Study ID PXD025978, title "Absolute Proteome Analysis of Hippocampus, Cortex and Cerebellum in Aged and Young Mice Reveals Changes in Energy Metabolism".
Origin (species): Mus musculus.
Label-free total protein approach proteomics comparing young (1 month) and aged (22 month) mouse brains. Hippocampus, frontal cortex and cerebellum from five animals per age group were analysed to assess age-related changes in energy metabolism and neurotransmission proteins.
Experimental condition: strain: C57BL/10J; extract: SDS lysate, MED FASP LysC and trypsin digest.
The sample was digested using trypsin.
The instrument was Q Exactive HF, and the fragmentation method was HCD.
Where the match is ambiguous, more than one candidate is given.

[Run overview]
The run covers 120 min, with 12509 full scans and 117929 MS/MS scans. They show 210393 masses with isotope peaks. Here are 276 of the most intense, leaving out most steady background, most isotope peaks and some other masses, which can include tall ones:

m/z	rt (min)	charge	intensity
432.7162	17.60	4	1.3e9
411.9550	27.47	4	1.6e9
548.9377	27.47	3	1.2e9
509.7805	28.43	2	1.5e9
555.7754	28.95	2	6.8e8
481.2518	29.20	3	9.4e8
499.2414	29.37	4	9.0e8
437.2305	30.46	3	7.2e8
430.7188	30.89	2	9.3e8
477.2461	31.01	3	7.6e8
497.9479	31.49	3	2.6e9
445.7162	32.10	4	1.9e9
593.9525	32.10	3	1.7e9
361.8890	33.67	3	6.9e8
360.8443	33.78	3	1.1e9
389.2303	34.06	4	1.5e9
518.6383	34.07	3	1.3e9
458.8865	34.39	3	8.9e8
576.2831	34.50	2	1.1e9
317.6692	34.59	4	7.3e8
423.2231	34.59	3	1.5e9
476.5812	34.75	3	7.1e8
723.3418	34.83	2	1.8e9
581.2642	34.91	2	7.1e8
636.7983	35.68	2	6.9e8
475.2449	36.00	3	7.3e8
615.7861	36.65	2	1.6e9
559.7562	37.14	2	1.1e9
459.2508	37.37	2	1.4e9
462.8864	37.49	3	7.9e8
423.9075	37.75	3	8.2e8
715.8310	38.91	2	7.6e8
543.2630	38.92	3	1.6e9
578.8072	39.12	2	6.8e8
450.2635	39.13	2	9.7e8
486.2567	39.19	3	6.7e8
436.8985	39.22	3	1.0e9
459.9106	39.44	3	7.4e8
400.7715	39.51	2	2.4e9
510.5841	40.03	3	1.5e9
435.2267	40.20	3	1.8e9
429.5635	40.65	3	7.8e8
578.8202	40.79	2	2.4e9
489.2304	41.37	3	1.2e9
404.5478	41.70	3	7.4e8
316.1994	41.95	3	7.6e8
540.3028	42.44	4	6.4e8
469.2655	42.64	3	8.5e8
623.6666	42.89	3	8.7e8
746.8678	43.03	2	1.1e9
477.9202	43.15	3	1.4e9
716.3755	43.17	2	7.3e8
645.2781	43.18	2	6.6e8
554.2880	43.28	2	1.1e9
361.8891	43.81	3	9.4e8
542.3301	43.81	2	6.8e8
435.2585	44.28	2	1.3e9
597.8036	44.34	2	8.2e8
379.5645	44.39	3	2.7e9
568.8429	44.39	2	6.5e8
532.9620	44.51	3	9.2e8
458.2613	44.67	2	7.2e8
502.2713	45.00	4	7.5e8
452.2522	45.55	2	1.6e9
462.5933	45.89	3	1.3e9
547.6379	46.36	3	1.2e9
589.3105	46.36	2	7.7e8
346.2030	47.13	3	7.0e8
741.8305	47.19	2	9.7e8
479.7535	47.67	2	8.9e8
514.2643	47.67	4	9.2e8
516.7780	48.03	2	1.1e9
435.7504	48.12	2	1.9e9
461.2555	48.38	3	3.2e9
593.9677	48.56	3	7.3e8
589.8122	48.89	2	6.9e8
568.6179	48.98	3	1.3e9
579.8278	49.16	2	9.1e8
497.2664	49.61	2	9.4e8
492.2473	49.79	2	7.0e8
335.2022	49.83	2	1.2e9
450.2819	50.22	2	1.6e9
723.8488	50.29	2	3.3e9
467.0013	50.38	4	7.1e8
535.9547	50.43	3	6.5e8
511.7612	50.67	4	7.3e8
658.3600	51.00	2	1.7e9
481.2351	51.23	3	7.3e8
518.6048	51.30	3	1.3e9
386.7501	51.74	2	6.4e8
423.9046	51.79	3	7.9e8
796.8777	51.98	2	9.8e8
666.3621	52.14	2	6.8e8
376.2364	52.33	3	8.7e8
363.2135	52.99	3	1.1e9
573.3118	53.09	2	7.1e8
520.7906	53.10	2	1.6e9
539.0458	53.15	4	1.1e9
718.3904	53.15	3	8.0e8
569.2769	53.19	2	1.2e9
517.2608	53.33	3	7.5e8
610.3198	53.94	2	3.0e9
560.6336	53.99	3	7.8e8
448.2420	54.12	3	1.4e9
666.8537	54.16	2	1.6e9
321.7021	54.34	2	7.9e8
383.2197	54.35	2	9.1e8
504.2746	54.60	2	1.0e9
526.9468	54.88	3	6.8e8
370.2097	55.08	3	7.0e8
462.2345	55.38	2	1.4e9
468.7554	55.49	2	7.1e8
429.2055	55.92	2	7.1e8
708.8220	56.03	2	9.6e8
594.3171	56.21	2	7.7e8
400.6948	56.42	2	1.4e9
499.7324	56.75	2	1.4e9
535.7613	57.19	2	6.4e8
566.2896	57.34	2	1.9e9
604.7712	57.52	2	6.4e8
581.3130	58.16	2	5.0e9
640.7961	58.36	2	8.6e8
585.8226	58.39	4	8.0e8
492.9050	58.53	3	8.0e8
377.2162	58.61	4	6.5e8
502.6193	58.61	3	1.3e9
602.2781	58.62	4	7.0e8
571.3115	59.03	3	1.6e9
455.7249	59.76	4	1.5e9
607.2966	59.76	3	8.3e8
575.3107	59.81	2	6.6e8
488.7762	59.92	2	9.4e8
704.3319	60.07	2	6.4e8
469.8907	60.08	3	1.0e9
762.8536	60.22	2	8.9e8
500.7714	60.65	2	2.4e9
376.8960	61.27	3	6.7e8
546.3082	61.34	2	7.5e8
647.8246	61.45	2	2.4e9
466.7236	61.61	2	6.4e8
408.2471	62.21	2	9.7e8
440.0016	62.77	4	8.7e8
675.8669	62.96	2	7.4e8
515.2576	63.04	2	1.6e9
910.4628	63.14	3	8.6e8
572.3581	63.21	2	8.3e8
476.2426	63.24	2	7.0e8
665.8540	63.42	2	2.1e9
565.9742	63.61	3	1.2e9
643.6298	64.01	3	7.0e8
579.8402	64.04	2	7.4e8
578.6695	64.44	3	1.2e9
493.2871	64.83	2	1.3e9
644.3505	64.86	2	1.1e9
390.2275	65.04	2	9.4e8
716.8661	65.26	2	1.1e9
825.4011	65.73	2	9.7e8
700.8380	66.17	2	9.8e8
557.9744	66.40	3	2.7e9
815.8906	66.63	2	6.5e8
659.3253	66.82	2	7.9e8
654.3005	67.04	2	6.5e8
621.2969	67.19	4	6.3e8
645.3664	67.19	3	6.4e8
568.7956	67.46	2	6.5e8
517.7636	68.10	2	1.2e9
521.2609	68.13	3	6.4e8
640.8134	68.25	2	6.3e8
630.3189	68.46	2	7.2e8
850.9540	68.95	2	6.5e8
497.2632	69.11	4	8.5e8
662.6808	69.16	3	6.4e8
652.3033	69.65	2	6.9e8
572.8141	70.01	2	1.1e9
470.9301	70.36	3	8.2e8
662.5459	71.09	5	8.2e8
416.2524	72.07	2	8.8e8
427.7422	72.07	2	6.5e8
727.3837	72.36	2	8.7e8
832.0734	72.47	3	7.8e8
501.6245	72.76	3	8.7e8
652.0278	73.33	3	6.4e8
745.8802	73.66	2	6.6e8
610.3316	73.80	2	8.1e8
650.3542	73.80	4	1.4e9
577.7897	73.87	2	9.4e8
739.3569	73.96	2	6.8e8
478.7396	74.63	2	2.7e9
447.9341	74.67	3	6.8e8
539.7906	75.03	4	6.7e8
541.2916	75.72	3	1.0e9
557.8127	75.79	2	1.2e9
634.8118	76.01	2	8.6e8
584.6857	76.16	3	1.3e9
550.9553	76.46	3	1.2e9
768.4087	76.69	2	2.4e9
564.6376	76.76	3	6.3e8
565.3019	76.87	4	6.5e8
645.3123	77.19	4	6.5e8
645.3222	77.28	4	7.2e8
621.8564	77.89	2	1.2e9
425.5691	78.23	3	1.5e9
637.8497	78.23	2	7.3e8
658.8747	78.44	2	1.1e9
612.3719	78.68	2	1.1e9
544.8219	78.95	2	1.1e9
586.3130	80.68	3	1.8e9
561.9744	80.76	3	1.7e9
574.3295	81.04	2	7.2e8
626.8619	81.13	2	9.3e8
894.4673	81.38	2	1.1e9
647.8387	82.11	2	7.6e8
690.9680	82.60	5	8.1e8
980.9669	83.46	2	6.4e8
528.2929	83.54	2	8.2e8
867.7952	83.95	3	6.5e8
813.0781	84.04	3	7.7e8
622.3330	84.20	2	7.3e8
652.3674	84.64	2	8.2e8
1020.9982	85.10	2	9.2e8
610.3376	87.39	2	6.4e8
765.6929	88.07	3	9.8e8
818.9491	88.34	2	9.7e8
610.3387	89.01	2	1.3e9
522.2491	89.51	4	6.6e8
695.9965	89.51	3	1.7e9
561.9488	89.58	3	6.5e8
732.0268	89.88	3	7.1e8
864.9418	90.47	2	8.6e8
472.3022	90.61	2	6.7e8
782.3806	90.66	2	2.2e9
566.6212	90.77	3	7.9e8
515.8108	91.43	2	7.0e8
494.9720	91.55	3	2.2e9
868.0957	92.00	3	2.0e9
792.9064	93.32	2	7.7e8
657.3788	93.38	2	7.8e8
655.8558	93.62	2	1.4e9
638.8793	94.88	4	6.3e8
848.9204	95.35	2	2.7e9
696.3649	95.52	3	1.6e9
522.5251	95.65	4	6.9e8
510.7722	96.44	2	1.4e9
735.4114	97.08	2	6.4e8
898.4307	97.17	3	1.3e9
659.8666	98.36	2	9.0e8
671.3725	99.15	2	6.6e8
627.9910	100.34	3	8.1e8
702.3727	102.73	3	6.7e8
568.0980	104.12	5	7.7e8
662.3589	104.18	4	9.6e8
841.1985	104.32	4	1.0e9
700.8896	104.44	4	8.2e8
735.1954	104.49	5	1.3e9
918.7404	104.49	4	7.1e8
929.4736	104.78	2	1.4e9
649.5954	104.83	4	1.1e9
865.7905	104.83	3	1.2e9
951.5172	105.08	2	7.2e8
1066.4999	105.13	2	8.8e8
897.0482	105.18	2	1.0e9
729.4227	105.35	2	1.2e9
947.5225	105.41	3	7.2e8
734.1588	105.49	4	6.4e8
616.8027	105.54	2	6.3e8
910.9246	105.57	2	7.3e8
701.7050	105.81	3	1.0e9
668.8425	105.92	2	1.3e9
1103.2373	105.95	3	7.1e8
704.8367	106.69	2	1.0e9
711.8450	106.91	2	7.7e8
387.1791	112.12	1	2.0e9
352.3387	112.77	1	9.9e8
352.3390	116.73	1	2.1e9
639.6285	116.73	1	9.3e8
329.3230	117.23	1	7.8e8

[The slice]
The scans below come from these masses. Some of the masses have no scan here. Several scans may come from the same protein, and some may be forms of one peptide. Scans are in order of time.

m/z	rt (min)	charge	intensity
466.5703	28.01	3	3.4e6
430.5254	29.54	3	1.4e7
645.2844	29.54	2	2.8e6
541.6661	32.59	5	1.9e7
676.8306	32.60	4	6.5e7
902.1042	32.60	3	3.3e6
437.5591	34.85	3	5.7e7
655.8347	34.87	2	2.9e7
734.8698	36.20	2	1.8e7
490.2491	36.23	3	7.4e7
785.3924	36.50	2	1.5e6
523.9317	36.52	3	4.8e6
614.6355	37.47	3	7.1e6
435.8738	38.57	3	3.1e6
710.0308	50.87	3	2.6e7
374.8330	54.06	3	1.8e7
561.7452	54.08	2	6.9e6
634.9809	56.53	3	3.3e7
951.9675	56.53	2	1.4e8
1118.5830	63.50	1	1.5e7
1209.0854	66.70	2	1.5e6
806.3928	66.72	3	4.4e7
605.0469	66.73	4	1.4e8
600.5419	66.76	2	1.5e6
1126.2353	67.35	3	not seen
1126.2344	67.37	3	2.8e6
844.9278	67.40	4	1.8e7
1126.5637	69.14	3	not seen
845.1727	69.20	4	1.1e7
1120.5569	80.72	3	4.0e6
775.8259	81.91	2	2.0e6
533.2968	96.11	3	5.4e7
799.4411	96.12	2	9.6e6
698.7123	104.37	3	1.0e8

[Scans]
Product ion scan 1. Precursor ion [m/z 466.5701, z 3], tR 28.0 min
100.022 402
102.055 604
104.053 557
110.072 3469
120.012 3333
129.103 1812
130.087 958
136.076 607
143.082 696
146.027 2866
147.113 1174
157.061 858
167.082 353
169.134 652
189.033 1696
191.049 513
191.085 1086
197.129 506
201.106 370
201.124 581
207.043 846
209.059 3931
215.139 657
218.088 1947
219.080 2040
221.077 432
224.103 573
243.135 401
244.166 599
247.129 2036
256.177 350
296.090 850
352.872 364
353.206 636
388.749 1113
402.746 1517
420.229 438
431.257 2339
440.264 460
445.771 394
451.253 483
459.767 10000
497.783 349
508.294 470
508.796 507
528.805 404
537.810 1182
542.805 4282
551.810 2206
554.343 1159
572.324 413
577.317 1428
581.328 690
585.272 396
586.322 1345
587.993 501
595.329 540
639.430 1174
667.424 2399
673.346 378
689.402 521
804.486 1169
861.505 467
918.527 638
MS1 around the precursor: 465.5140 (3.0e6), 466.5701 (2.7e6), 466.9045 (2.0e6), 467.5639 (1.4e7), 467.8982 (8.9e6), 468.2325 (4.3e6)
Sequence: RVLGQLHGGPSSCS
Probability correct: 0.99
Alternative assignments: nothing close
Protein: Protease 1 (P15636, Achromobacter lyticus), a common contaminant
Matched peaks:
y2: 209.059
y3: 296.090
b2: 256.177
b5: 554.343
b6: 667.424
b7: 804.486
b7++: 402.746
b8: 861.505
b8++: 431.257
b9: 918.527
b9++: 459.767
b10++: 508.294
b11++: 551.810
b12++: 595.329
y2-H2O: 191.049
b9-NH3++: 451.253
b11-H2O++: 542.805
b12-H2O++: 586.322
a6: 639.430
immonium H: 110.072
b10++ iso1: 508.796

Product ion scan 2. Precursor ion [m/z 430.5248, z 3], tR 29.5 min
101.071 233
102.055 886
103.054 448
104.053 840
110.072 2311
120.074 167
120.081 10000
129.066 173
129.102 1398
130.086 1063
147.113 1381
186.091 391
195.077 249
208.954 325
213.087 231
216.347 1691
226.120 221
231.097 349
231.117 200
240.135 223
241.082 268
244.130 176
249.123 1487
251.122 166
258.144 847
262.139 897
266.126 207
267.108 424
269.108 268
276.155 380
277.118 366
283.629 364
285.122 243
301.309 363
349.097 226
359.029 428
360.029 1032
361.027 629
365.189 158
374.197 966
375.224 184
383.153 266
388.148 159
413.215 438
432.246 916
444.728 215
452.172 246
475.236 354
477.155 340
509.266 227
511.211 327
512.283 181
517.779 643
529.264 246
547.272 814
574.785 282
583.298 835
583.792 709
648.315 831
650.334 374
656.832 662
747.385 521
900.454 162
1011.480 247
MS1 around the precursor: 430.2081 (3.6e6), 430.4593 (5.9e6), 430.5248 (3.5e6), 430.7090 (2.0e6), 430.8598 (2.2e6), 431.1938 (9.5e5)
Sequence: NMHQMTDGLDK
Probability correct: 0.99
Alternative assignments: nothing close
Protein: Sodium- and chloride-dependent GABA transporter 1 (Slc6a1, P31648)
Matched peaks:
y1: 147.113
y2: 262.139
y3: 375.224
y4: 432.246
y5: 547.272
y6: 648.315
b3: 383.153
b4: 511.211
y1-H2O: 129.102
y1-NH3: 130.086
y2-H2O: 244.130
y5-H2O: 529.264
immonium Q: 101.071
immonium M: 104.053
immonium H: 110.072

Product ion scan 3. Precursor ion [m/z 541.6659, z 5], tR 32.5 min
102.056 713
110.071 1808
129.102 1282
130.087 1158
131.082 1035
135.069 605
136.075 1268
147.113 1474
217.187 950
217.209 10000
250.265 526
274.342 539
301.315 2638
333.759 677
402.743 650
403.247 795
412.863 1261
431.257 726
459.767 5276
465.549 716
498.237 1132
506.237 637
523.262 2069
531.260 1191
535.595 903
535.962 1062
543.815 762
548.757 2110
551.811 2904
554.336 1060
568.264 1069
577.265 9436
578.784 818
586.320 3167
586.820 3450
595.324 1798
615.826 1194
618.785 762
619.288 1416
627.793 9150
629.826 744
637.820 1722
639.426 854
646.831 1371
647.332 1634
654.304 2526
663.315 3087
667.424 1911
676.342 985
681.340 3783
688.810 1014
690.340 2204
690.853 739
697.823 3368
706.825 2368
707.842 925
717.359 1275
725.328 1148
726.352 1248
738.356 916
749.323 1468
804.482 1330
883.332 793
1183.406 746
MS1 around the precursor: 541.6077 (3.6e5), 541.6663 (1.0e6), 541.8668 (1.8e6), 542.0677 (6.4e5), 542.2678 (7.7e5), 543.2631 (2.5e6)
Compared with scan 1, the neutral mass is about 1306.60 Da heavier. The peaks in common include scan 1's b5, b6, b7, b7++, b8++, b9++, b11++ and b12++.
Sequence: RVLGQLHGGPSSCSATGTNRSDQYGR
Probability correct: 0.99
Alternative assignments: nothing close
Protein: Protease 1 (P15636, Achromobacter lyticus), a common contaminant
Matched peaks:
y4: 523.262
y6: 725.328
y8++: 498.237
y9++: 548.757
y10++: 577.265
y11++: 627.793
y12++: 663.315
y13++: 706.825
b5: 554.336
b6: 667.424
b7: 804.482
b7++: 402.743
b8++: 431.257
b9++: 459.767
b11++: 551.811
b12++: 595.324
b13++: 646.831
b14++: 690.340
y4-NH3: 506.237
y10-H2O++: 568.264
y11-H2O++: 618.785
y11-NH3++: 619.288
y12-H2O++: 654.304
y13-H2O++: 697.823
y14-H2O++: 749.323
b12-H2O++: 586.320
b12-NH3++: 586.820
b13-H2O++: 637.820
b14-H2O++: 681.340
b15-NH3++: 717.359
a6: 639.426
immonium H: 110.071
immonium Y: 136.075
b13++ iso1: 647.332

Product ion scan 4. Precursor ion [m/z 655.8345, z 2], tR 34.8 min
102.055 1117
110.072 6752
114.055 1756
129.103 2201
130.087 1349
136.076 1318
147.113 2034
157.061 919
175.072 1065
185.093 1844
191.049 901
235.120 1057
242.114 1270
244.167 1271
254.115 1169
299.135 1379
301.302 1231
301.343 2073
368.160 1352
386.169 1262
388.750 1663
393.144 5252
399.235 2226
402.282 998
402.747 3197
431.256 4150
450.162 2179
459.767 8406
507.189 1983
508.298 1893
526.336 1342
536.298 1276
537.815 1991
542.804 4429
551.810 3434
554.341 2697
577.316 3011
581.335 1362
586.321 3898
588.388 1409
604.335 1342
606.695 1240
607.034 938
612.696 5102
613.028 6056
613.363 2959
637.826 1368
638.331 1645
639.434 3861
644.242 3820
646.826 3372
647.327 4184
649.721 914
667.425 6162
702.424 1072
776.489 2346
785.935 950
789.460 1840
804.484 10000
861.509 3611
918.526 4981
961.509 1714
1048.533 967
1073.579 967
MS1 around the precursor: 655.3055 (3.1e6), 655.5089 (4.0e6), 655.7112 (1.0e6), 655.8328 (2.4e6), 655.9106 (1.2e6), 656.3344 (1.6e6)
Against scan 1, the neutral mass is about 87.03 Da lighter. Recurring here: scan 1's b7, b7++, b8, b8++, b9, b9++, b10++ and b11++.
Sequence: RVLGQLHGGPSSC
Probability correct: 0.99
Alternative assignments: nothing close
Protein: Protease 1 (P15636, Achromobacter lyticus), a common contaminant
Matched peaks:
y4: 393.144
y5: 450.162
y6: 507.189
y7: 644.242
b5: 554.341
b6: 667.425
b7: 804.484
b7++: 402.747
b8: 861.509
b8++: 431.256
b9: 918.526
b9++: 459.767
b10++: 508.298
b11++: 551.810
y2-H2O: 191.049
b11-H2O++: 542.804
b12-H2O++: 586.321
a6: 639.434
a7: 776.489
parent-H2O++: 646.826
parent-NH3++: 647.327
internal SS-H2O: 157.061
internal SS: 175.072
internal PS: 185.093
internal GPS: 242.114
internal GGPS: 299.135
immonium H: 110.072

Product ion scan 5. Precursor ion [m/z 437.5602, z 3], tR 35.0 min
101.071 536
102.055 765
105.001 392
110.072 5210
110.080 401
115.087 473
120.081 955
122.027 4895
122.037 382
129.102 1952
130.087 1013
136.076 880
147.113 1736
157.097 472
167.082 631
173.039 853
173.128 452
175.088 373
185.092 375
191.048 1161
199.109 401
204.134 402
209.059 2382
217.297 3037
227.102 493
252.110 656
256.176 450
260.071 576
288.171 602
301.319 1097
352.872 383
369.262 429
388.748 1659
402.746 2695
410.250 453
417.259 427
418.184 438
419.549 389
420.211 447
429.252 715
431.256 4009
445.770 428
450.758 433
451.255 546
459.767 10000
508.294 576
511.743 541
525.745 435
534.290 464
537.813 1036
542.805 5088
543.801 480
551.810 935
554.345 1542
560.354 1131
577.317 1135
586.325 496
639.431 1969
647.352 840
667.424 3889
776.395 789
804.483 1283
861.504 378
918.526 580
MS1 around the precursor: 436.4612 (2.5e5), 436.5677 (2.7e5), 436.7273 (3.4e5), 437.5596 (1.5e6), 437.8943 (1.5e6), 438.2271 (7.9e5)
Same neutral mass as scan 4, in a different charge state and at about the same time. Recurring here: scan 4's b7, b7++, b8, b8++, b9, b9++, b10++ and b11++.
Sequence: RVLGQLHGGPSSC
Probability correct: 0.99
Alternative assignments: nothing close
Protein: Protease 1 (P15636, Achromobacter lyticus), a common contaminant
Matched peaks:
y1: 122.027
y2: 209.059
b2: 256.176
b3: 369.262
b5: 554.345
b6: 667.424
b7: 804.483
b7++: 402.746
b8: 861.504
b8++: 431.256
b9: 918.526
b9++: 459.767
b10++: 508.294
b11++: 551.810
y2-H2O: 191.048
b9-H2O++: 450.758
b9-NH3++: 451.255
b11-H2O++: 542.805
b12-H2O++: 586.325
a6: 639.431
internal PS-CO: 157.097
internal PS-H2O: 167.082
internal PS: 185.092
internal HGG: 252.110
immonium Q: 101.071
immonium H: 110.072

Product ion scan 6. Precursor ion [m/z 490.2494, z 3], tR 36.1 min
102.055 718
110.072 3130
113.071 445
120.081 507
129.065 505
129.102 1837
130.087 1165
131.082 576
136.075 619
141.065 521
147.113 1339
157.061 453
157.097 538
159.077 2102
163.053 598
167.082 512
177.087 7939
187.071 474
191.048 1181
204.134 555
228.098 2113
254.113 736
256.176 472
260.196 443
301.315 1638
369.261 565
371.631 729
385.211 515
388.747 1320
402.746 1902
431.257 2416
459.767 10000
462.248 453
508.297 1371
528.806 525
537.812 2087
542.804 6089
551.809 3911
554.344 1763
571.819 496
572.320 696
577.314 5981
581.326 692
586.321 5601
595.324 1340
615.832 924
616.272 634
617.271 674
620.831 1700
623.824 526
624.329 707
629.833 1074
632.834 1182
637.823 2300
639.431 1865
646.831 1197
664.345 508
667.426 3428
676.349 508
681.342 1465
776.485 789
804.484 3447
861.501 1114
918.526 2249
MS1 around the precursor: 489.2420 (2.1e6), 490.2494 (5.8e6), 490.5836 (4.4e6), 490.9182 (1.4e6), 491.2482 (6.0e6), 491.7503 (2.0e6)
Relative to scan 1, the neutral mass is about 71.04 Da heavier. Recurring here: that scan's b7++, b8, b8++, b9, b9++, b10++, b11++ and b12++.
Sequence: RVLGQLHGGPSSCSA
Probability correct: 0.99
Alternative assignments: nothing close
Protein: Protease 1 (P15636, Achromobacter lyticus), a common contaminant
Matched peaks:
y2: 177.087
b2: 256.176
b3: 369.261
b5: 554.344
b6: 667.426
b7: 804.484
b7++: 402.746
b8: 861.501
b8++: 431.257
b9: 918.526
b9++: 459.767
b10++: 508.297
b11++: 551.809
b12++: 595.324
b13++: 646.831
y2-H2O: 159.077
b2-NH3++: 120.081
b11-H2O++: 542.804
b12-H2O++: 586.321
b13-H2O++: 637.823
b14-H2O++: 681.342
a6: 639.431
a7: 776.485
internal SC-CO: 163.053
internal SC: 191.048
immonium H: 110.072

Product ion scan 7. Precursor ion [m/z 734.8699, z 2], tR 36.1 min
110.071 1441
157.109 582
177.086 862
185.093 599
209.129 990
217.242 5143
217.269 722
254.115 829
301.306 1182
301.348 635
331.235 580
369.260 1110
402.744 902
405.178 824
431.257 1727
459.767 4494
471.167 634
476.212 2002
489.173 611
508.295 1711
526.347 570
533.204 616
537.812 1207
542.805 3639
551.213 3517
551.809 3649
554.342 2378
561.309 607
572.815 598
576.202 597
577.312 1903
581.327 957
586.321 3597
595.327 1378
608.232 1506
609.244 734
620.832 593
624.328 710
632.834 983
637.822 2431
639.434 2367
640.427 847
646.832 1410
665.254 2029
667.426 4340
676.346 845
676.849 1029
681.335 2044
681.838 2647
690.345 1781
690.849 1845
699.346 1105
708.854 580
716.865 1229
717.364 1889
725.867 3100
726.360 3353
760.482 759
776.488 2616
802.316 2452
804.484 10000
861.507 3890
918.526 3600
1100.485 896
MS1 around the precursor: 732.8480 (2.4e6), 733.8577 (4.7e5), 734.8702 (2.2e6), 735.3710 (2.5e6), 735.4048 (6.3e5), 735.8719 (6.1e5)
Same neutral mass as scan 6, at another charge and at about the same time. Recurring here: scan 6's b8++, b9, b9++, b10++, b11++, b12++, b13++ and y2.
Sequence: RVLGQLHGGPSSCSA
Probability correct: 0.99
Alternative assignments: nothing close
Protein: Protease 1 (P15636, Achromobacter lyticus), a common contaminant
Matched peaks:
y2: 177.086
y6: 551.213
y7: 608.232
y8: 665.254
y9: 802.316
y12: 1100.485
b3: 369.260
b5: 554.342
b6: 667.426
b7: 804.484
b7++: 402.744
b8: 861.507
b8++: 431.257
b9: 918.526
b9++: 459.767
b10++: 508.295
b11++: 551.809
b12++: 595.327
b13++: 646.832
b14++: 690.345
y6-H2O: 533.204
b11-H2O++: 542.805
b12-H2O++: 586.321
b13-H2O++: 637.822
b14-H2O++: 681.335
b14-NH3++: 681.838
a5: 526.347
a6: 639.434
a7: 776.488
parent-H2O++: 725.867
parent-NH3++: 726.360
internal PS: 185.093
immonium H: 110.071
b14++ iso1: 690.849

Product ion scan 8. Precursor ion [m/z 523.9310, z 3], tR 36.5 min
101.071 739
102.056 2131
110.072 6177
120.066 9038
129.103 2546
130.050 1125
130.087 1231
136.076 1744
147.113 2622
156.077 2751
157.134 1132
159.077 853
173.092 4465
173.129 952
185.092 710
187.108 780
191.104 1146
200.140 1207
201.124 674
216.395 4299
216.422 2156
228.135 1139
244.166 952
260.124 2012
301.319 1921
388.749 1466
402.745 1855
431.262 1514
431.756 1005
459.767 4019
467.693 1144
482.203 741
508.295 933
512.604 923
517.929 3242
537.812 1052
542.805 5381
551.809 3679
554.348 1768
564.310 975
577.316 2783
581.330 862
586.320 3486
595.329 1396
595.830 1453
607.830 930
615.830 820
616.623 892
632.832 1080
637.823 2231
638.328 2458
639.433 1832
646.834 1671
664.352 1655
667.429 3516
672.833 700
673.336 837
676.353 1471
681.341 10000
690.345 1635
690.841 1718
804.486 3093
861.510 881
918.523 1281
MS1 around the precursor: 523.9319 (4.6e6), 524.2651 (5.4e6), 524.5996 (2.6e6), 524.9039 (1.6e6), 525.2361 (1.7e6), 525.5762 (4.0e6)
Compared with scan 6, the neutral mass is about 101.04 Da heavier. Shared peaks include that scan's b8, b8++, b9, b9++, b10++, b11++, b12++ and b13++.
Sequence: RVLGQLHGGPSSCSAT
Probability correct: 0.99
Alternative assignments: nothing close
Protein: Protease 1 (P15636, Achromobacter lyticus), a common contaminant
Matched peaks:
y1: 120.066
y2: 191.104
b5: 554.348
b6: 667.429
b7: 804.486
b7++: 402.745
b8: 861.510
b8++: 431.262
b9: 918.523
b9++: 459.767
b10++: 508.295
b11++: 551.809
b12++: 595.329
b13++: 646.834
b14++: 690.345
y1-H2O: 102.056
y2-H2O: 173.092
y3-H2O: 260.124
b11-H2O++: 542.805
b12-H2O++: 586.320
b13-H2O++: 637.823
b13-NH3++: 638.328
b14-H2O++: 681.341
a6: 639.433
parent-H2O+++: 517.929
internal SA: 159.077
internal PS: 185.092
immonium Q: 101.071
immonium H: 110.072
b12++ iso1: 595.830
b14++ iso1: 690.841

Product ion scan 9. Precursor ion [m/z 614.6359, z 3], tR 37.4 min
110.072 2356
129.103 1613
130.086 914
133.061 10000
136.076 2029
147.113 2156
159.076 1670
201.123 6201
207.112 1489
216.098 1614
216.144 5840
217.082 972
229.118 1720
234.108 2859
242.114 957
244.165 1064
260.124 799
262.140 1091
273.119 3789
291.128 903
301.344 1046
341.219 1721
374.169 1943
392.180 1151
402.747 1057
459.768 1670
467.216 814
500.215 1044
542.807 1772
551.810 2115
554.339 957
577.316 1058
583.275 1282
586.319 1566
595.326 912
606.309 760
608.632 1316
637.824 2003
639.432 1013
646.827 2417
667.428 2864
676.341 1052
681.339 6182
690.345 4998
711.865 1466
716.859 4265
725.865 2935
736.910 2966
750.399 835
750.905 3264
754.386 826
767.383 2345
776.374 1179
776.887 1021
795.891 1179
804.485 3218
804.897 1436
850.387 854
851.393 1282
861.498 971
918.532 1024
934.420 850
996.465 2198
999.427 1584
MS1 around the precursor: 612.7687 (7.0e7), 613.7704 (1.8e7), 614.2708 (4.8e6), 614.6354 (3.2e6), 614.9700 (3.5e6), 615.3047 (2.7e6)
Against scan 8, the neutral mass is about 272.11 Da heavier. Shared peaks include that scan's b7++, b8, b9, b9++, b11++, b12++, b13++ and b14++. Shifted by that mass: scan 8's y1 to 392.180 (y4 here).
Sequence: RVLGQLHGGPSSCSATGTN
Probability correct: 0.99
Alternative assignments: nothing close
Protein: Protease 1 (P15636, Achromobacter lyticus), a common contaminant
Matched peaks:
y1: 133.061
y2: 234.108
y3: 291.128
y4: 392.180
b5: 554.339
b6: 667.428
b7: 804.485
b7++: 402.747
b8: 861.498
b9: 918.532
b9++: 459.768
b11++: 551.810
b12++: 595.326
b13++: 646.827
b14++: 690.345
b15++: 725.865
b16++: 776.374
b17++: 804.897
y2-H2O: 216.098
y2-NH3: 217.082
y3-H2O: 273.119
y4-H2O: 374.169
b11-H2O++: 542.807
b12-H2O++: 586.319
b13-H2O++: 637.824
b14-H2O++: 681.339
b15-H2O++: 716.859
b16-H2O++: 767.383
b17-H2O++: 795.891
a6: 639.432
parent-H2O+++: 608.632
internal SA: 159.076
internal GPS: 242.114
internal SAT: 260.124
immonium H: 110.072

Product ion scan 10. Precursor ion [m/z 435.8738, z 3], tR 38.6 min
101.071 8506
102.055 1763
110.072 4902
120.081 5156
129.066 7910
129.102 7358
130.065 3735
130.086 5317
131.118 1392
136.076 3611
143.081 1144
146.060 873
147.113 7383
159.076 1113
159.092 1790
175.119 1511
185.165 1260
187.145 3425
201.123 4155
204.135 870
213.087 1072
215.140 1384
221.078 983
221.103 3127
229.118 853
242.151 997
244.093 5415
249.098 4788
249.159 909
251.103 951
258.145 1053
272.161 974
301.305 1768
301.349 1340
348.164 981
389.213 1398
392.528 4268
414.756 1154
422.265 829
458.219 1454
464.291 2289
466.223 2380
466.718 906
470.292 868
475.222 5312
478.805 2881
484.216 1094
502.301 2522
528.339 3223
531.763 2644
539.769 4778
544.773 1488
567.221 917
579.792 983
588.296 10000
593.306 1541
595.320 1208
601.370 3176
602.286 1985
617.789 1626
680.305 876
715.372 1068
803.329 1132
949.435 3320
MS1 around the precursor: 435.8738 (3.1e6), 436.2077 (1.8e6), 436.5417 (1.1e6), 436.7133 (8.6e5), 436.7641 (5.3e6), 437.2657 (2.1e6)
Sequence: AGDLPDRDTW[Dioxidation]K
Probability correct: 0.85
Alternative assignments: nothing close
Protein: Sodium- and chloride-dependent GABA transporter 1 (Slc6a1, P31648)
Matched peaks:
y1: 147.113
y7: 949.435
y7++: 475.222
y8++: 531.763
y10++: 617.789
b2: 129.066
b3: 244.093
y1-H2O: 129.102
y1-NH3: 130.086
a2: 101.071
internal PDRD: 484.216
internal PDRDTW[Dioxidation]: 803.329
immonium W: 159.092

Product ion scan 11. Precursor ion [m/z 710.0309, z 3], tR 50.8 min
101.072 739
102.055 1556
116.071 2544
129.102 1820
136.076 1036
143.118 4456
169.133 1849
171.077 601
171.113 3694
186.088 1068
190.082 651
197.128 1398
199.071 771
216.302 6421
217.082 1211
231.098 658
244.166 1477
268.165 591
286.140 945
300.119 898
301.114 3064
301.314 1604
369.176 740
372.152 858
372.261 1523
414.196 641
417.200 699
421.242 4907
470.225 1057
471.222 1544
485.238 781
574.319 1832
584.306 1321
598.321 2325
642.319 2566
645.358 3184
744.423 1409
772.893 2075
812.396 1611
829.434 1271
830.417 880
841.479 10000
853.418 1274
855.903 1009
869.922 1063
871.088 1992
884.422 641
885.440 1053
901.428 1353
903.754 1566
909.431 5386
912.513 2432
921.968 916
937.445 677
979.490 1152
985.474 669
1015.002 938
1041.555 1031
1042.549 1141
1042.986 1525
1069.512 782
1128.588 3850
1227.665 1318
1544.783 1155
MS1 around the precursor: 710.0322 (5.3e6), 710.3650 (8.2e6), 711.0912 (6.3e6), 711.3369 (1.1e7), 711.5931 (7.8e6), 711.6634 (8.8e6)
Sequence: VADGQISTEVSEAPVASDKPK
Probability correct: 0.99
Alternative assignments: nothing close
Protein: Sodium- and chloride-dependent GABA transporter 1 (Slc6a1, P31648)
Matched peaks:
y2: 244.166
y3: 372.261
y5: 574.319
y6: 645.358
y7: 744.423
y8: 841.479
y8++: 421.242
y9: 912.513
y10: 1041.555
y11: 1128.588
y12: 1227.665
y15: 1544.783
y15++: 772.893
y16++: 829.434
y18++: 921.968
y19++: 979.490
y20++: 1015.002
b2: 171.113
b3: 286.140
b5: 471.222
b6: 584.306
b9: 901.428
y1-H2O: 129.102
b11-H2O: 1069.512
a2: 143.118
internal PV-CO: 169.133
internal GQ: 186.088
internal PV: 197.128
internal SE-H2O: 199.071
internal SE: 217.082
internal TE: 231.098
internal APV: 268.165
internal DGQ: 301.114
internal ADGQ: 372.152
internal DGQI: 414.196
internal STEV: 417.200
internal PVASD: 470.225
internal PVASDK: 598.321
immonium Q: 101.072
immonium E: 102.055
y10 iso1: 1042.549

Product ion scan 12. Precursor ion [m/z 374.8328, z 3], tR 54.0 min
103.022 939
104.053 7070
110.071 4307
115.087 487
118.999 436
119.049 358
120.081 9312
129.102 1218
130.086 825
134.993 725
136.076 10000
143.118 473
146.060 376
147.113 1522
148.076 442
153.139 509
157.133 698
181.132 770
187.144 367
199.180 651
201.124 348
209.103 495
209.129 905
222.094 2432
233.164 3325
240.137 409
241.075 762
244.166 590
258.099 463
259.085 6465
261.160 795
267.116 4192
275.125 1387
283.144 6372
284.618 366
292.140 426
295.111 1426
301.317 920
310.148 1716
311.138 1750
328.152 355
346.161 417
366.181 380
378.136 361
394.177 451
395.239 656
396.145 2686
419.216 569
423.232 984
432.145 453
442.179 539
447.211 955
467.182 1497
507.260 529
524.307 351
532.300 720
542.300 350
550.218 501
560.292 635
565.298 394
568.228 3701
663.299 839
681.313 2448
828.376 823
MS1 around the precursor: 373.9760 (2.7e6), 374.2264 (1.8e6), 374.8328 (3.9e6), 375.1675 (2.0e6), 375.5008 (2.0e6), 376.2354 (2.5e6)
Sequence: MYFLTAHHC
Probability correct: 0.99
Alternative assignments: nothing close
Protein: Protease 1 (P15636, Achromobacter lyticus), a common contaminant
Matched peaks:
y2: 259.085
y3: 396.145
y4: 467.182
y5: 568.228
y5++: 284.618
y6: 681.313
y7: 828.376
b2: 295.111
b3: 442.179
y2-H2O: 241.075
y3-H2O: 378.136
y5-H2O: 550.218
y6-H2O: 663.299
a2: 267.116
internal AH: 209.103
internal FL-CO: 233.164
internal FL: 261.160
internal HH: 275.125
internal YF-CO: 283.144
internal TAH-H2O: 292.140
internal TAH: 310.148
internal YF: 311.138
internal AHH: 346.161
internal LTAH: 423.232
internal TAHH: 447.211
immonium M: 104.053
immonium H: 110.071
immonium F: 120.081
immonium Y: 136.076

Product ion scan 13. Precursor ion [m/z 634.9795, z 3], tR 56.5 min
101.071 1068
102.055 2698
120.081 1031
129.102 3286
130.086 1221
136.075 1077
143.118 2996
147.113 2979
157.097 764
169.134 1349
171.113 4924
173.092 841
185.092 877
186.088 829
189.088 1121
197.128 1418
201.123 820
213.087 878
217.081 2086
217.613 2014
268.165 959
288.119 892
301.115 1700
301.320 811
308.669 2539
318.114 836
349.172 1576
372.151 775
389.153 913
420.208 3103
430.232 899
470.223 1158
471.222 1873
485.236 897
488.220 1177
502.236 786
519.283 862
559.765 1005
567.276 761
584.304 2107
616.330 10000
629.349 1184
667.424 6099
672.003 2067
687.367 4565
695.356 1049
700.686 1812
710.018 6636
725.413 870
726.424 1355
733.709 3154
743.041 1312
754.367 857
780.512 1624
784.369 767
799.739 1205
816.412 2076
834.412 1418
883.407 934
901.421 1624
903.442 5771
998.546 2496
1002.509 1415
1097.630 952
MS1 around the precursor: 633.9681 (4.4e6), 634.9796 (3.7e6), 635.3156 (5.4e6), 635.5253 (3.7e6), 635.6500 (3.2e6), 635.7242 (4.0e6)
Against scan 11, the neutral mass is about 225.15 Da lighter. The peaks in common include scan 11's b2, b5, b6 and b9. Shifted by that mass, divided by the ion's charge: that scan's y5 to 349.172 (y3 here), y6 to 420.208 (y4 here), y8 to 616.330 (y6 here), y8++ to 308.669 (y6++ here), y9 to 687.367 (y7 here).
Sequence: VADGQISTEVSEAPVASDK
Probability correct: 0.99
Alternative assignments: nothing close
Protein: Sodium- and chloride-dependent GABA transporter 1 (Slc6a1, P31648)
Matched peaks:
y1: 147.113
y3: 349.172
y4: 420.208
y5: 519.283
y6: 616.330
y6++: 308.669
y7: 687.367
y8: 816.412
y9: 903.442
y10: 1002.509
b2: 171.113
b5: 471.222
b6: 584.304
b9: 901.421
y1-H2O: 129.102
y1-NH3: 130.086
b6-NH3: 567.276
b8-H2O: 754.367
a2: 143.118
internal PV-CO: 169.134
internal GQ: 186.088
internal ST: 189.088
internal PV: 197.128
internal IS: 201.123
internal SE: 217.081
internal APV: 268.165
internal SEA: 288.119
internal DGQ: 301.115
internal ADGQ: 372.151
internal QIST: 430.232
internal PVASD: 470.223
immonium Q: 101.071
immonium E: 102.055

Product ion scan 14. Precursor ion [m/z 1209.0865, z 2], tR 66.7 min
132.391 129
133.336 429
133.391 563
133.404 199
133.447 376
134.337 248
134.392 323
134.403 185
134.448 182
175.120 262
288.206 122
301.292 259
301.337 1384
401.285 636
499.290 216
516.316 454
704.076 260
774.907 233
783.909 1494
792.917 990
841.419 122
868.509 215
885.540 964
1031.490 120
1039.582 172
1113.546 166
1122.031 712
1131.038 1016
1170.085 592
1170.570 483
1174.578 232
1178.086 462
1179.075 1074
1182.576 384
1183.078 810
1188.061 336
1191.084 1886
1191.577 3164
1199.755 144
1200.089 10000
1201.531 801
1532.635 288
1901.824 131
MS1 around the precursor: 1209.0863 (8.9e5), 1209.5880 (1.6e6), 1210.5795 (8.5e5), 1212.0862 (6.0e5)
Sequence: GVSGSCNIDVVCPEGDGRRDIIR
Probability correct: 0.90
Alternative assignments: nothing close
Protein: Protease 1 (P15636, Achromobacter lyticus), a common contaminant
Matched peaks:
y1: 175.120
y2: 288.206
y3: 401.285
y4: 516.316
y7: 885.540
y14++: 792.917
y21++: 1131.038
b11: 1031.490
b16: 1532.635
b19: 1901.824
b22++: 1122.031
y4-NH3: 499.290
y7-NH3: 868.509
y9-H2O: 1039.582
y14-H2O++: 783.909
y15-H2O++: 841.419
parent-H2O++: 1200.089

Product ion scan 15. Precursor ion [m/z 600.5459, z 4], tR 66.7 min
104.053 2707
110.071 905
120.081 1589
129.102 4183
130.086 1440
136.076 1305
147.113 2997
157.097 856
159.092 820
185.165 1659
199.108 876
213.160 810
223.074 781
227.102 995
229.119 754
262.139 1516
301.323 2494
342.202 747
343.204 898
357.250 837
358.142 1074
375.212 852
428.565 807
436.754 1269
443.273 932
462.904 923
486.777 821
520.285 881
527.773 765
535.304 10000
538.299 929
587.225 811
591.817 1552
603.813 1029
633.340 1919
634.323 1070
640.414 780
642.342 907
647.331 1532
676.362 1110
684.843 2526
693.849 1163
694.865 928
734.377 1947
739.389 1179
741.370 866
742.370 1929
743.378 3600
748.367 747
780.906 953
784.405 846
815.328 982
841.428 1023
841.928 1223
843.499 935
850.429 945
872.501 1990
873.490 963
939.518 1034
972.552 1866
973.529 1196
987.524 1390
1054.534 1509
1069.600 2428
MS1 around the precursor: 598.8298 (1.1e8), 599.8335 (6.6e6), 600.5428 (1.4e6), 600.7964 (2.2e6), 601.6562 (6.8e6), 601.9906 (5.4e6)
Sequence: GVSGSCNIDVVCPEGD[Dehydrated]GRRDIIR
Probability correct: 0.30
Alternative assignments: nothing close
Protein: Protease 1 (P15636, Achromobacter lyticus), a common contaminant, if the peptide is right
Matched peaks:
y7++: 443.273
y11++: 633.340
y12++: 684.843
y13++: 734.377
y15++: 841.428
y21+++: 748.367
b2: 157.097
b7-H2O: 587.225
b9-H2O: 815.328
a2: 129.102
y15++ iso1: 841.928

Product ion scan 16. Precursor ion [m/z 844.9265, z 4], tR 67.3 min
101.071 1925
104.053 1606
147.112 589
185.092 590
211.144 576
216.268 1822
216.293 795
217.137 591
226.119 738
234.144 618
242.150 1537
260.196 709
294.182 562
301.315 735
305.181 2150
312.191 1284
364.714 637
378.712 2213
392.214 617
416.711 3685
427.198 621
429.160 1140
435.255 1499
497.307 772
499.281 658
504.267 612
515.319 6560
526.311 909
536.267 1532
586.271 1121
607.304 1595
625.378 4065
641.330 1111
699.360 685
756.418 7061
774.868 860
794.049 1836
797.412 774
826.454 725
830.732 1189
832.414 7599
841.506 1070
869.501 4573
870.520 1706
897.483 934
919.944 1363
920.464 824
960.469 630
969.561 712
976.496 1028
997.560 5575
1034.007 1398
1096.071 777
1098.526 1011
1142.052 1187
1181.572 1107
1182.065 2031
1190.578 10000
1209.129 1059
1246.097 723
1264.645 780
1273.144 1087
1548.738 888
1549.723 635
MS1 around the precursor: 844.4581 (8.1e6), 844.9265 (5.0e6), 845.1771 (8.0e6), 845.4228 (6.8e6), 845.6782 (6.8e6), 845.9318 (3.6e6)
Sequence: QRLQVMIQPSEDIVRPENGPEQPQAGSSASK
Probability correct: 0.98
Alternative assignments: nothing close
Protein: Sodium- and chloride-dependent GABA transporter 1 (Slc6a1, P31648)
Matched peaks:
y1: 147.112
y2: 234.144
y3: 305.181
y4: 392.214
y6: 536.267
y7: 607.304
y9: 832.414
y9++: 416.711
y10: 960.469
y18++: 919.944
y19++: 976.496
y20++: 1034.007
y21++: 1098.526
y22++: 1142.052
y23++: 1190.578
y23+++: 794.049
b4: 526.311
b5: 625.378
b6: 756.418
b6++: 378.712
b7: 869.501
b7++: 435.255
b8: 997.560
b8++: 499.281
b15++: 897.483
b19++: 1096.071
b22++: 1273.144
y23-H2O++: 1181.572
y23-NH3++: 1182.065
y24-NH3++: 1246.097
a1: 101.071
a7: 841.506
a8: 969.561
internal PS: 185.092
internal QP: 226.119
internal LQ: 242.150
internal PSED: 429.160
immonium M: 104.053

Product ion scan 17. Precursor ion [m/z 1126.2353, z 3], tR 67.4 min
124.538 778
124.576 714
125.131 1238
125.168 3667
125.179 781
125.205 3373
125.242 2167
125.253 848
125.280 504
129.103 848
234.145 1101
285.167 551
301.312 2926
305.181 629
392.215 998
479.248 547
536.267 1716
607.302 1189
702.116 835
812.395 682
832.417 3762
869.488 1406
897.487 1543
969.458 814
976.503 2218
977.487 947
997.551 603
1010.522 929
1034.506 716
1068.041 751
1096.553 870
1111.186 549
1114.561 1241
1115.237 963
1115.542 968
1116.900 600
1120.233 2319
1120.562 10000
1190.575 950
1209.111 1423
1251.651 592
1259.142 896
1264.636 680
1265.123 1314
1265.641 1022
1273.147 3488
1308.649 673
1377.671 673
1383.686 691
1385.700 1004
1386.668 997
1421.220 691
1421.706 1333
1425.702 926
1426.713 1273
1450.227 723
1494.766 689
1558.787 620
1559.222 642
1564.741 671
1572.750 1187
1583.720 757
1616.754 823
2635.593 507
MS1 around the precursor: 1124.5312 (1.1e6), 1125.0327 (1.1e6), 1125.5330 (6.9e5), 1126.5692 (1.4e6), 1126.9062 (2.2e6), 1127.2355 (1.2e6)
The same neutral mass as scan 16, at another charge and at about the same time. The peaks in common include scan 16's y2, y3, y4, y6, y7, y9, y19++ and y23++.
Sequence: QRLQVMIQPSEDIVRPENGPEQPQAGSSASK
Probability correct: 0.90
Alternative assignments: nothing close
Protein: Sodium- and chloride-dependent GABA transporter 1 (Slc6a1, P31648)
Matched peaks:
y2: 234.145
y3: 305.181
y4: 392.215
y5: 479.248
y6: 536.267
y7: 607.302
y9: 832.417
y16: 1583.720
y19++: 976.503
y23++: 1190.575
b2: 285.167
b7: 869.488
b8: 997.551
b12: 1425.702
b15++: 897.487
b17++: 1010.522
b21++: 1209.111
b22++: 1273.147
b24++: 1385.700
b25++: 1421.220
y1-H2O: 129.103
b22-NH3++: 1264.636
parent-H2O+++: 1120.233
parent-NH3+++: 1120.562
b12 iso1: 1426.713

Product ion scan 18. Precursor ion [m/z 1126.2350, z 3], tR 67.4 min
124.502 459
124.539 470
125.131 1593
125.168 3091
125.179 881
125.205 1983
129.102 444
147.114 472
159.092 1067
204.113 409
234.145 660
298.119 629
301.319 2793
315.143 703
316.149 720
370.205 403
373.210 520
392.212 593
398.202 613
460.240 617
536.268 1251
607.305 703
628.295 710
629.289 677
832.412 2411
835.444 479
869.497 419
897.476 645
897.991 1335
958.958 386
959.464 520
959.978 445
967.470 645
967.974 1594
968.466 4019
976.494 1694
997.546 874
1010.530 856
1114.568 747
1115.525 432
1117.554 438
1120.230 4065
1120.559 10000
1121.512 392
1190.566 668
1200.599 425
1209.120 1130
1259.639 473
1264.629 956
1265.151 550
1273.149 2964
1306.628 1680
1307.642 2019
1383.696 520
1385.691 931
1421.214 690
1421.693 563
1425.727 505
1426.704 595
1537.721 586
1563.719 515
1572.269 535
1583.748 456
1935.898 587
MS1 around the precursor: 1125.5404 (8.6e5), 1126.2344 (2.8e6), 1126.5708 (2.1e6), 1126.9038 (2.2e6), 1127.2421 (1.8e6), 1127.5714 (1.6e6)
Same precursor as scan 17 and at about the same time. Recurring here: that scan's y2, y4, y6, y7, y9, y16, y19++ and y23++.
Sequence: QRLQVMIQPSEDIVRPENGPEQPQAGSSASK
Probability correct: 0.90
Alternative assignments: nothing close
Protein: Sodium- and chloride-dependent GABA transporter 1 (Slc6a1, P31648)
Matched peaks:
y1: 147.114
y2: 234.145
y4: 392.212
y6: 536.268
y7: 607.305
y9: 832.412
y16: 1583.748
y19++: 976.494
y23++: 1190.566
b7: 869.497
b8: 997.546
b12: 1425.727
b15++: 897.476
b17++: 1010.530
b21++: 1209.120
b22++: 1273.149
b24++: 1385.691
b25++: 1421.214
b29++: 1572.269
y1-H2O: 129.102
y19-NH3++: 967.974
b6-NH3++: 370.205
b21-NH3++: 1200.599
b22-NH3++: 1264.629
parent-H2O+++: 1120.230
parent-NH3+++: 1120.559

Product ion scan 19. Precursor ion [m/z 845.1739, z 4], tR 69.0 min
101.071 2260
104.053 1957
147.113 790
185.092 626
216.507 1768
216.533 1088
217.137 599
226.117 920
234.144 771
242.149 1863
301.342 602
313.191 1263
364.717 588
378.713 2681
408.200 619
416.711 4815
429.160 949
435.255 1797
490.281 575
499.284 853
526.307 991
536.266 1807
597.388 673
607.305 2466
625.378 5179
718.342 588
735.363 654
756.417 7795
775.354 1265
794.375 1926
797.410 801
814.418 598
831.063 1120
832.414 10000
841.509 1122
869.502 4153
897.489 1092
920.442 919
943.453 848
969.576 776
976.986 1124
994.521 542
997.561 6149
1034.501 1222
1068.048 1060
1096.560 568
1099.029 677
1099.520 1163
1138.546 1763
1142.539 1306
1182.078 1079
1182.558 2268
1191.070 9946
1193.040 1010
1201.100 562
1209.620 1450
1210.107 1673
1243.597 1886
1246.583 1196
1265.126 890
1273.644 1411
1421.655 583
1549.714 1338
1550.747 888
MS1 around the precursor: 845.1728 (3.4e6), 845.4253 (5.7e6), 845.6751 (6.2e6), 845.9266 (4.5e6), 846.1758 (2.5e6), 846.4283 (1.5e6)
Compared with scan 17, this peptide measures about 0.98 Da heavier. The peaks in common include that scan's b7, b8, b15++, y2, y6, y7 and y9. Shifted by that mass, divided by the ion's charge: scan 17's b22++ to 1273.644, y19++ to 976.986, y23++ to 1191.070.
Sequence: QRLQVMIQPSEDIVRPEN[Deamidated]GPEQPQAGSSASK
Probability correct: 0.95
Alternative assignments: nothing close
Protein: Sodium- and chloride-dependent GABA transporter 1 (Slc6a1, P31648)
Matched peaks:
y1: 147.113
y2: 234.144
y6: 536.266
y7: 607.305
y8: 735.363
y9: 832.414
y9++: 416.711
y13: 1243.597
y18++: 920.442
y19++: 976.986
y20++: 1034.501
y21++: 1099.029
y22++: 1142.539
y23++: 1191.070
y23+++: 794.375
b4: 526.307
b5: 625.378
b5++: 313.191
b6: 756.417
b6++: 378.713
b7: 869.502
b7++: 435.255
b8: 997.561
b8++: 499.284
b15++: 897.489
b18++: 1068.048
b19++: 1096.560
b22++: 1273.644
y8-NH3: 718.342
y9-NH3++: 408.200
y10-NH3: 943.453
y23-NH3++: 1182.558
y24-NH3++: 1246.583
b8-H2O++: 490.281
b21-NH3++: 1201.100
b22-NH3++: 1265.126
a1: 101.071
a7: 841.509
internal PS: 185.092
internal QP: 226.117
internal LQ: 242.149
internal PSED: 429.160
immonium M: 104.053

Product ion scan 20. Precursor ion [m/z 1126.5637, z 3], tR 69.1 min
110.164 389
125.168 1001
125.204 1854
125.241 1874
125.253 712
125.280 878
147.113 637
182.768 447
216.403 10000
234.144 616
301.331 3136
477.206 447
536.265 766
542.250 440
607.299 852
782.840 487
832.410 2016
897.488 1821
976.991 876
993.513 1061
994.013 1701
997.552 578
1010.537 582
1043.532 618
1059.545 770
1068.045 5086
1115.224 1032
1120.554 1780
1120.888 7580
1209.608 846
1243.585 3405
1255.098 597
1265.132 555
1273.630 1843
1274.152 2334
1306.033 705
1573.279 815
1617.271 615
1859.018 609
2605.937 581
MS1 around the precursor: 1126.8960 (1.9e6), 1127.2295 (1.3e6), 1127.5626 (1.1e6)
The same neutral mass as scan 19, at another charge and at about the same time. Recurring here: that scan's b22++, y1, y2, y6, y7, y9, y13 and y19++.
Sequence: QRLQVMIQPSEDIVRPEN[Deamidated]GPEQPQAGSSASK
Probability correct: 0.90
Alternative assignments: nothing close
Protein: Sodium- and chloride-dependent GABA transporter 1 (Slc6a1, P31648)
Matched peaks:
y1: 147.113
y2: 234.144
y6: 536.265
y7: 607.299
y9: 832.410
y13: 1243.585
y19++: 976.991
y24++: 1255.098
b8: 997.552
b15++: 897.488
b17++: 1010.537
b18++: 1068.045
b21++: 1209.608
b22++: 1273.630
b18-NH3++: 1059.545
b22-NH3++: 1265.132
parent-H2O+++: 1120.554
parent-NH3+++: 1120.888

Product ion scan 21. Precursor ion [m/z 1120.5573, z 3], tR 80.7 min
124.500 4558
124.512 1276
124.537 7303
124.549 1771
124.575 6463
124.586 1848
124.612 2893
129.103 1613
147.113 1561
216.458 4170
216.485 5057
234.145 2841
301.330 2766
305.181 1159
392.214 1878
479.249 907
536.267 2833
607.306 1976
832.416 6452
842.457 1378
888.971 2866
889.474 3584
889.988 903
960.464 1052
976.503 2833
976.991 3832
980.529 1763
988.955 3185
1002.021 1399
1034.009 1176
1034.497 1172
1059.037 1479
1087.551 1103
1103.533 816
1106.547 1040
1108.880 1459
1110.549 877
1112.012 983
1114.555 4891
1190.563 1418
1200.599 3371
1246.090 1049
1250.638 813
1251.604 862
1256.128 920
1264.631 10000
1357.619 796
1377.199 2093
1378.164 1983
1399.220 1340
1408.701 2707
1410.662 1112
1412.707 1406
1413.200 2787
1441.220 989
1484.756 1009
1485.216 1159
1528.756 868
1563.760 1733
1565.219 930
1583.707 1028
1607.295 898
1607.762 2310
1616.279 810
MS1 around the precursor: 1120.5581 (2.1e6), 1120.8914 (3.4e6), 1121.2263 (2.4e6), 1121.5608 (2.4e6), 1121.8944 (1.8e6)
Compared with scan 16, the neutral mass is about 17.03 Da lighter. The peaks in common include that scan's y4, y6, y7, y9, y10, y19++, y20++ and y23++. Moved by the same mass, divided by the ion's charge: that scan's b8 to 980.529, b15++ to 888.971, b19++ to 1087.551, b22++ to 1264.631.
Sequence: [Gln->pyro-Glu]-QRLQVMIQPSEDIVRPENGPEQPQAGSSASK
Probability correct: 0.99
Alternative assignments: nothing close
Protein: Sodium- and chloride-dependent GABA transporter 1 (Slc6a1, P31648)
Matched peaks:
y1: 147.113
y2: 234.145
y3: 305.181
y4: 392.214
y5: 479.249
y6: 536.267
y7: 607.306
y9: 832.416
y10: 960.464
y14: 1357.619
y16: 1583.707
y19++: 976.503
y20++: 1034.009
y23++: 1190.563
b8: 980.529
b12: 1408.701
b15++: 888.971
b17++: 1002.021
b18++: 1059.037
b19++: 1087.551
b21++: 1200.599
b22++: 1264.631
b24++: 1377.199
b25++: 1412.707
b26++: 1441.220
b27++: 1484.756
b29++: 1563.760
b30++: 1607.295
y1-H2O: 129.103
y24-NH3++: 1246.090
y30-NH3++: 1616.279
b22-NH3++: 1256.128
parent-H2O+++: 1114.555
b15++ iso1: 889.474
b25++ iso1: 1413.200

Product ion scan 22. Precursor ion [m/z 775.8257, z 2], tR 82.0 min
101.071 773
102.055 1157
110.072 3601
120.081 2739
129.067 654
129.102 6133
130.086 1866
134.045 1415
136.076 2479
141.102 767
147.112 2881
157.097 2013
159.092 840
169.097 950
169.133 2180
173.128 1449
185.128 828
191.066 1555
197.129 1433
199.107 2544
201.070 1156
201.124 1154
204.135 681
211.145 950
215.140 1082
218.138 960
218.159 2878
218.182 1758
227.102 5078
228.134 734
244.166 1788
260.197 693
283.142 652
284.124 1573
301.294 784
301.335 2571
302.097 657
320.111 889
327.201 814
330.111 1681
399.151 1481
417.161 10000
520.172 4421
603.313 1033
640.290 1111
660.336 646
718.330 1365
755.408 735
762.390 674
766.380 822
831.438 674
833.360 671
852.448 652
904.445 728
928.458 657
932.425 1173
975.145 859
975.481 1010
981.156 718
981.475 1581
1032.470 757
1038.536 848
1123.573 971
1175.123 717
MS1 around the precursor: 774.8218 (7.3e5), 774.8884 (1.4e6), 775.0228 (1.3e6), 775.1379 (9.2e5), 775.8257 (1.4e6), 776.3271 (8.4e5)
Sequence: GVSGSCNIDVVCPEGD
Probability correct: 0.99
Alternative assignments: nothing close
Protein: Protease 1 (P15636, Achromobacter lyticus), a common contaminant
Matched peaks:
y1: 134.045
y2: 191.066
y3: 320.111
y4: 417.161
y5: 520.172
b2: 157.097
b8: 718.330
b9: 833.360
b10: 932.425
y3-H2O: 302.097
y4-H2O: 399.151
b4-H2O: 283.142
a2: 129.102
internal PEG: 284.124
internal CPE: 330.111
immonium E: 102.055

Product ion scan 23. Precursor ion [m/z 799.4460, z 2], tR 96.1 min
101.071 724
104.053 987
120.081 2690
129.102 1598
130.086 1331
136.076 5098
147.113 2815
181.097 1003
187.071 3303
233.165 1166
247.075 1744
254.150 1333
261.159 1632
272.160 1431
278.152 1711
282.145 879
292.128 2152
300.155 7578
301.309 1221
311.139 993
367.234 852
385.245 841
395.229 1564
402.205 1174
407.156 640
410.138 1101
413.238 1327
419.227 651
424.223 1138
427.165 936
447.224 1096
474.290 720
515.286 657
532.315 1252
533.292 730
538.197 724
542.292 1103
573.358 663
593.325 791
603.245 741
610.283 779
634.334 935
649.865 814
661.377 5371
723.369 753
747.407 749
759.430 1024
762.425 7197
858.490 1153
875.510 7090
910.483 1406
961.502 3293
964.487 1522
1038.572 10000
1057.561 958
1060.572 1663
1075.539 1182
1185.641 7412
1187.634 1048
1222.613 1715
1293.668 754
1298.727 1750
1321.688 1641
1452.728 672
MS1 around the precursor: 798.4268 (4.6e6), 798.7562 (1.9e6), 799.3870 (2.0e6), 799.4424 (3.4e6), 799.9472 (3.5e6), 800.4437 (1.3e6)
Sequence: EGILFYITPNFRK
Probability correct: 0.90
Alternative assignments: nothing close
Protein: Sodium- and chloride-dependent GABA transporter 1 (Slc6a1, P31648)
Matched peaks:
y1: 147.113
y5: 661.377
y6: 762.425
y7: 875.510
y8: 1038.572
y9: 1185.641
y9++: 593.325
y10: 1298.727
y10++: 649.865
b2: 187.071
b3: 300.155
b4: 413.238
b6: 723.369
y1-H2O: 129.102
y1-NH3: 130.086
y7-NH3: 858.490
b3-H2O: 282.145
b4-H2O: 395.229
b5-H2O: 542.292
a3: 272.160
a4: 385.245
internal LF-CO: 233.165
internal LF: 261.159
internal FY: 311.139
internal LFY: 424.223
immonium F: 120.081
immonium Y: 136.076

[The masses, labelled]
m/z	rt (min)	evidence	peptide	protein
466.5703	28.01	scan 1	RVLGQLHGGPSSCS	Protease 1 (P15636) of Achromobacter lyticus, a contaminant
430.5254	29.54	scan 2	NMHQMTDGLDK	Slc6a1
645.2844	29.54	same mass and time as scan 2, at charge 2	NMHQMTDGLDK	Slc6a1
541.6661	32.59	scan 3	RVLGQLHGGPSSCSATGTNRSDQYGR	Protease 1 (P15636) of Achromobacter lyticus, a contaminant
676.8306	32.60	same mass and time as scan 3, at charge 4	RVLGQLHGGPSSCSATGTNRSDQYGR	Protease 1 (P15636) of Achromobacter lyticus, a contaminant
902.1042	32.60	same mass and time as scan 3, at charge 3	RVLGQLHGGPSSCSATGTNRSDQYGR	Protease 1 (P15636) of Achromobacter lyticus, a contaminant
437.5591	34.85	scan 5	RVLGQLHGGPSSC	Protease 1 (P15636) of Achromobacter lyticus, a contaminant
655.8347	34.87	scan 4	RVLGQLHGGPSSC	Protease 1 (P15636) of Achromobacter lyticus, a contaminant
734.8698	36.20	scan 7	RVLGQLHGGPSSCSA	Protease 1 (P15636) of Achromobacter lyticus, a contaminant
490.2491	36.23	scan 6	RVLGQLHGGPSSCSA	Protease 1 (P15636) of Achromobacter lyticus, a contaminant
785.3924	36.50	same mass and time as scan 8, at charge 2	RVLGQLHGGPSSCSAT	Protease 1 (P15636) of Achromobacter lyticus, a contaminant
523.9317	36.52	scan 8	RVLGQLHGGPSSCSAT	Protease 1 (P15636) of Achromobacter lyticus, a contaminant
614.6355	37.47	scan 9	RVLGQLHGGPSSCSATGTN	Protease 1 (P15636) of Achromobacter lyticus, a contaminant
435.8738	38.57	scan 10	AGDLPDRDTW[Dioxidation]K	Slc6a1
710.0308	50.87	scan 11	VADGQISTEVSEAPVASDKPK	Slc6a1
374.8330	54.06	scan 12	MYFLTAHHC	Protease 1 (P15636) of Achromobacter lyticus, a contaminant
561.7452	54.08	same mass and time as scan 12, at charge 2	MYFLTAHHC	Protease 1 (P15636) of Achromobacter lyticus, a contaminant
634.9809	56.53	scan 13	VADGQISTEVSEAPVASDK	Slc6a1
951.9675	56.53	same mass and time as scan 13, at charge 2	VADGQISTEVSEAPVASDK	Slc6a1
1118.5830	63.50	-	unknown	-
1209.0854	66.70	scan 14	GVSGSCNIDVVCPEGDGRRDIIR	Protease 1 (P15636) of Achromobacter lyticus, a contaminant
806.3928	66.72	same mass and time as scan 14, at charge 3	GVSGSCNIDVVCPEGDGRRDIIR	Protease 1 (P15636) of Achromobacter lyticus, a contaminant
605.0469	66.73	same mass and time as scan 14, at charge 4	GVSGSCNIDVVCPEGDGRRDIIR	Protease 1 (P15636) of Achromobacter lyticus, a contaminant
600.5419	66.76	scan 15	GVSGSCNIDVVCPEGD[Dehydrated]GRRDIIR (only a guess)	Protease 1 (P15636) of Achromobacter lyticus, a contaminant, if the peptide is right
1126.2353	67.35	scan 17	QRLQVMIQPSEDIVRPENGPEQPQAGSSASK	Slc6a1
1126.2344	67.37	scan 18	QRLQVMIQPSEDIVRPENGPEQPQAGSSASK	Slc6a1
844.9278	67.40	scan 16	QRLQVMIQPSEDIVRPENGPEQPQAGSSASK	Slc6a1
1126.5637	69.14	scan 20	QRLQVMIQPSEDIVRPEN[Deamidated]GPEQPQAGSSASK	Slc6a1
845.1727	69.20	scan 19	QRLQVMIQPSEDIVRPEN[Deamidated]GPEQPQAGSSASK	Slc6a1
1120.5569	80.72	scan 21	[Gln->pyro-Glu]-QRLQVMIQPSEDIVRPENGPEQPQAGSSASK	Slc6a1
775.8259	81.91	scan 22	GVSGSCNIDVVCPEGD	Protease 1 (P15636) of Achromobacter lyticus, a contaminant
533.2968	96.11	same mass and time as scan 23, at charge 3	EGILFYITPNFRK	Slc6a1
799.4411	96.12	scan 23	EGILFYITPNFRK	Slc6a1
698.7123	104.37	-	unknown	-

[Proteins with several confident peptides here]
- Scans 1, 3, 4, 5, 6, 7, 8, 9, 12, 14 and 22: 9 peptides of Protease 1 (P15636, Achromobacter lyticus), a common contaminant. These scans cover residues 206-228, 255-263 and 409-434 of its 653 residues. Scan 15 may belong here too.
- Scans 2, 10, 11, 13, 16, 17, 18, 19, 20, 21 and 23: 6 peptides of Sodium- and chloride-dependent GABA transporter 1 (Slc6a1, P31648). These scans cover residues 8-28, 38-48, 196-206, 266-278 and 565-595 of its 599 residues.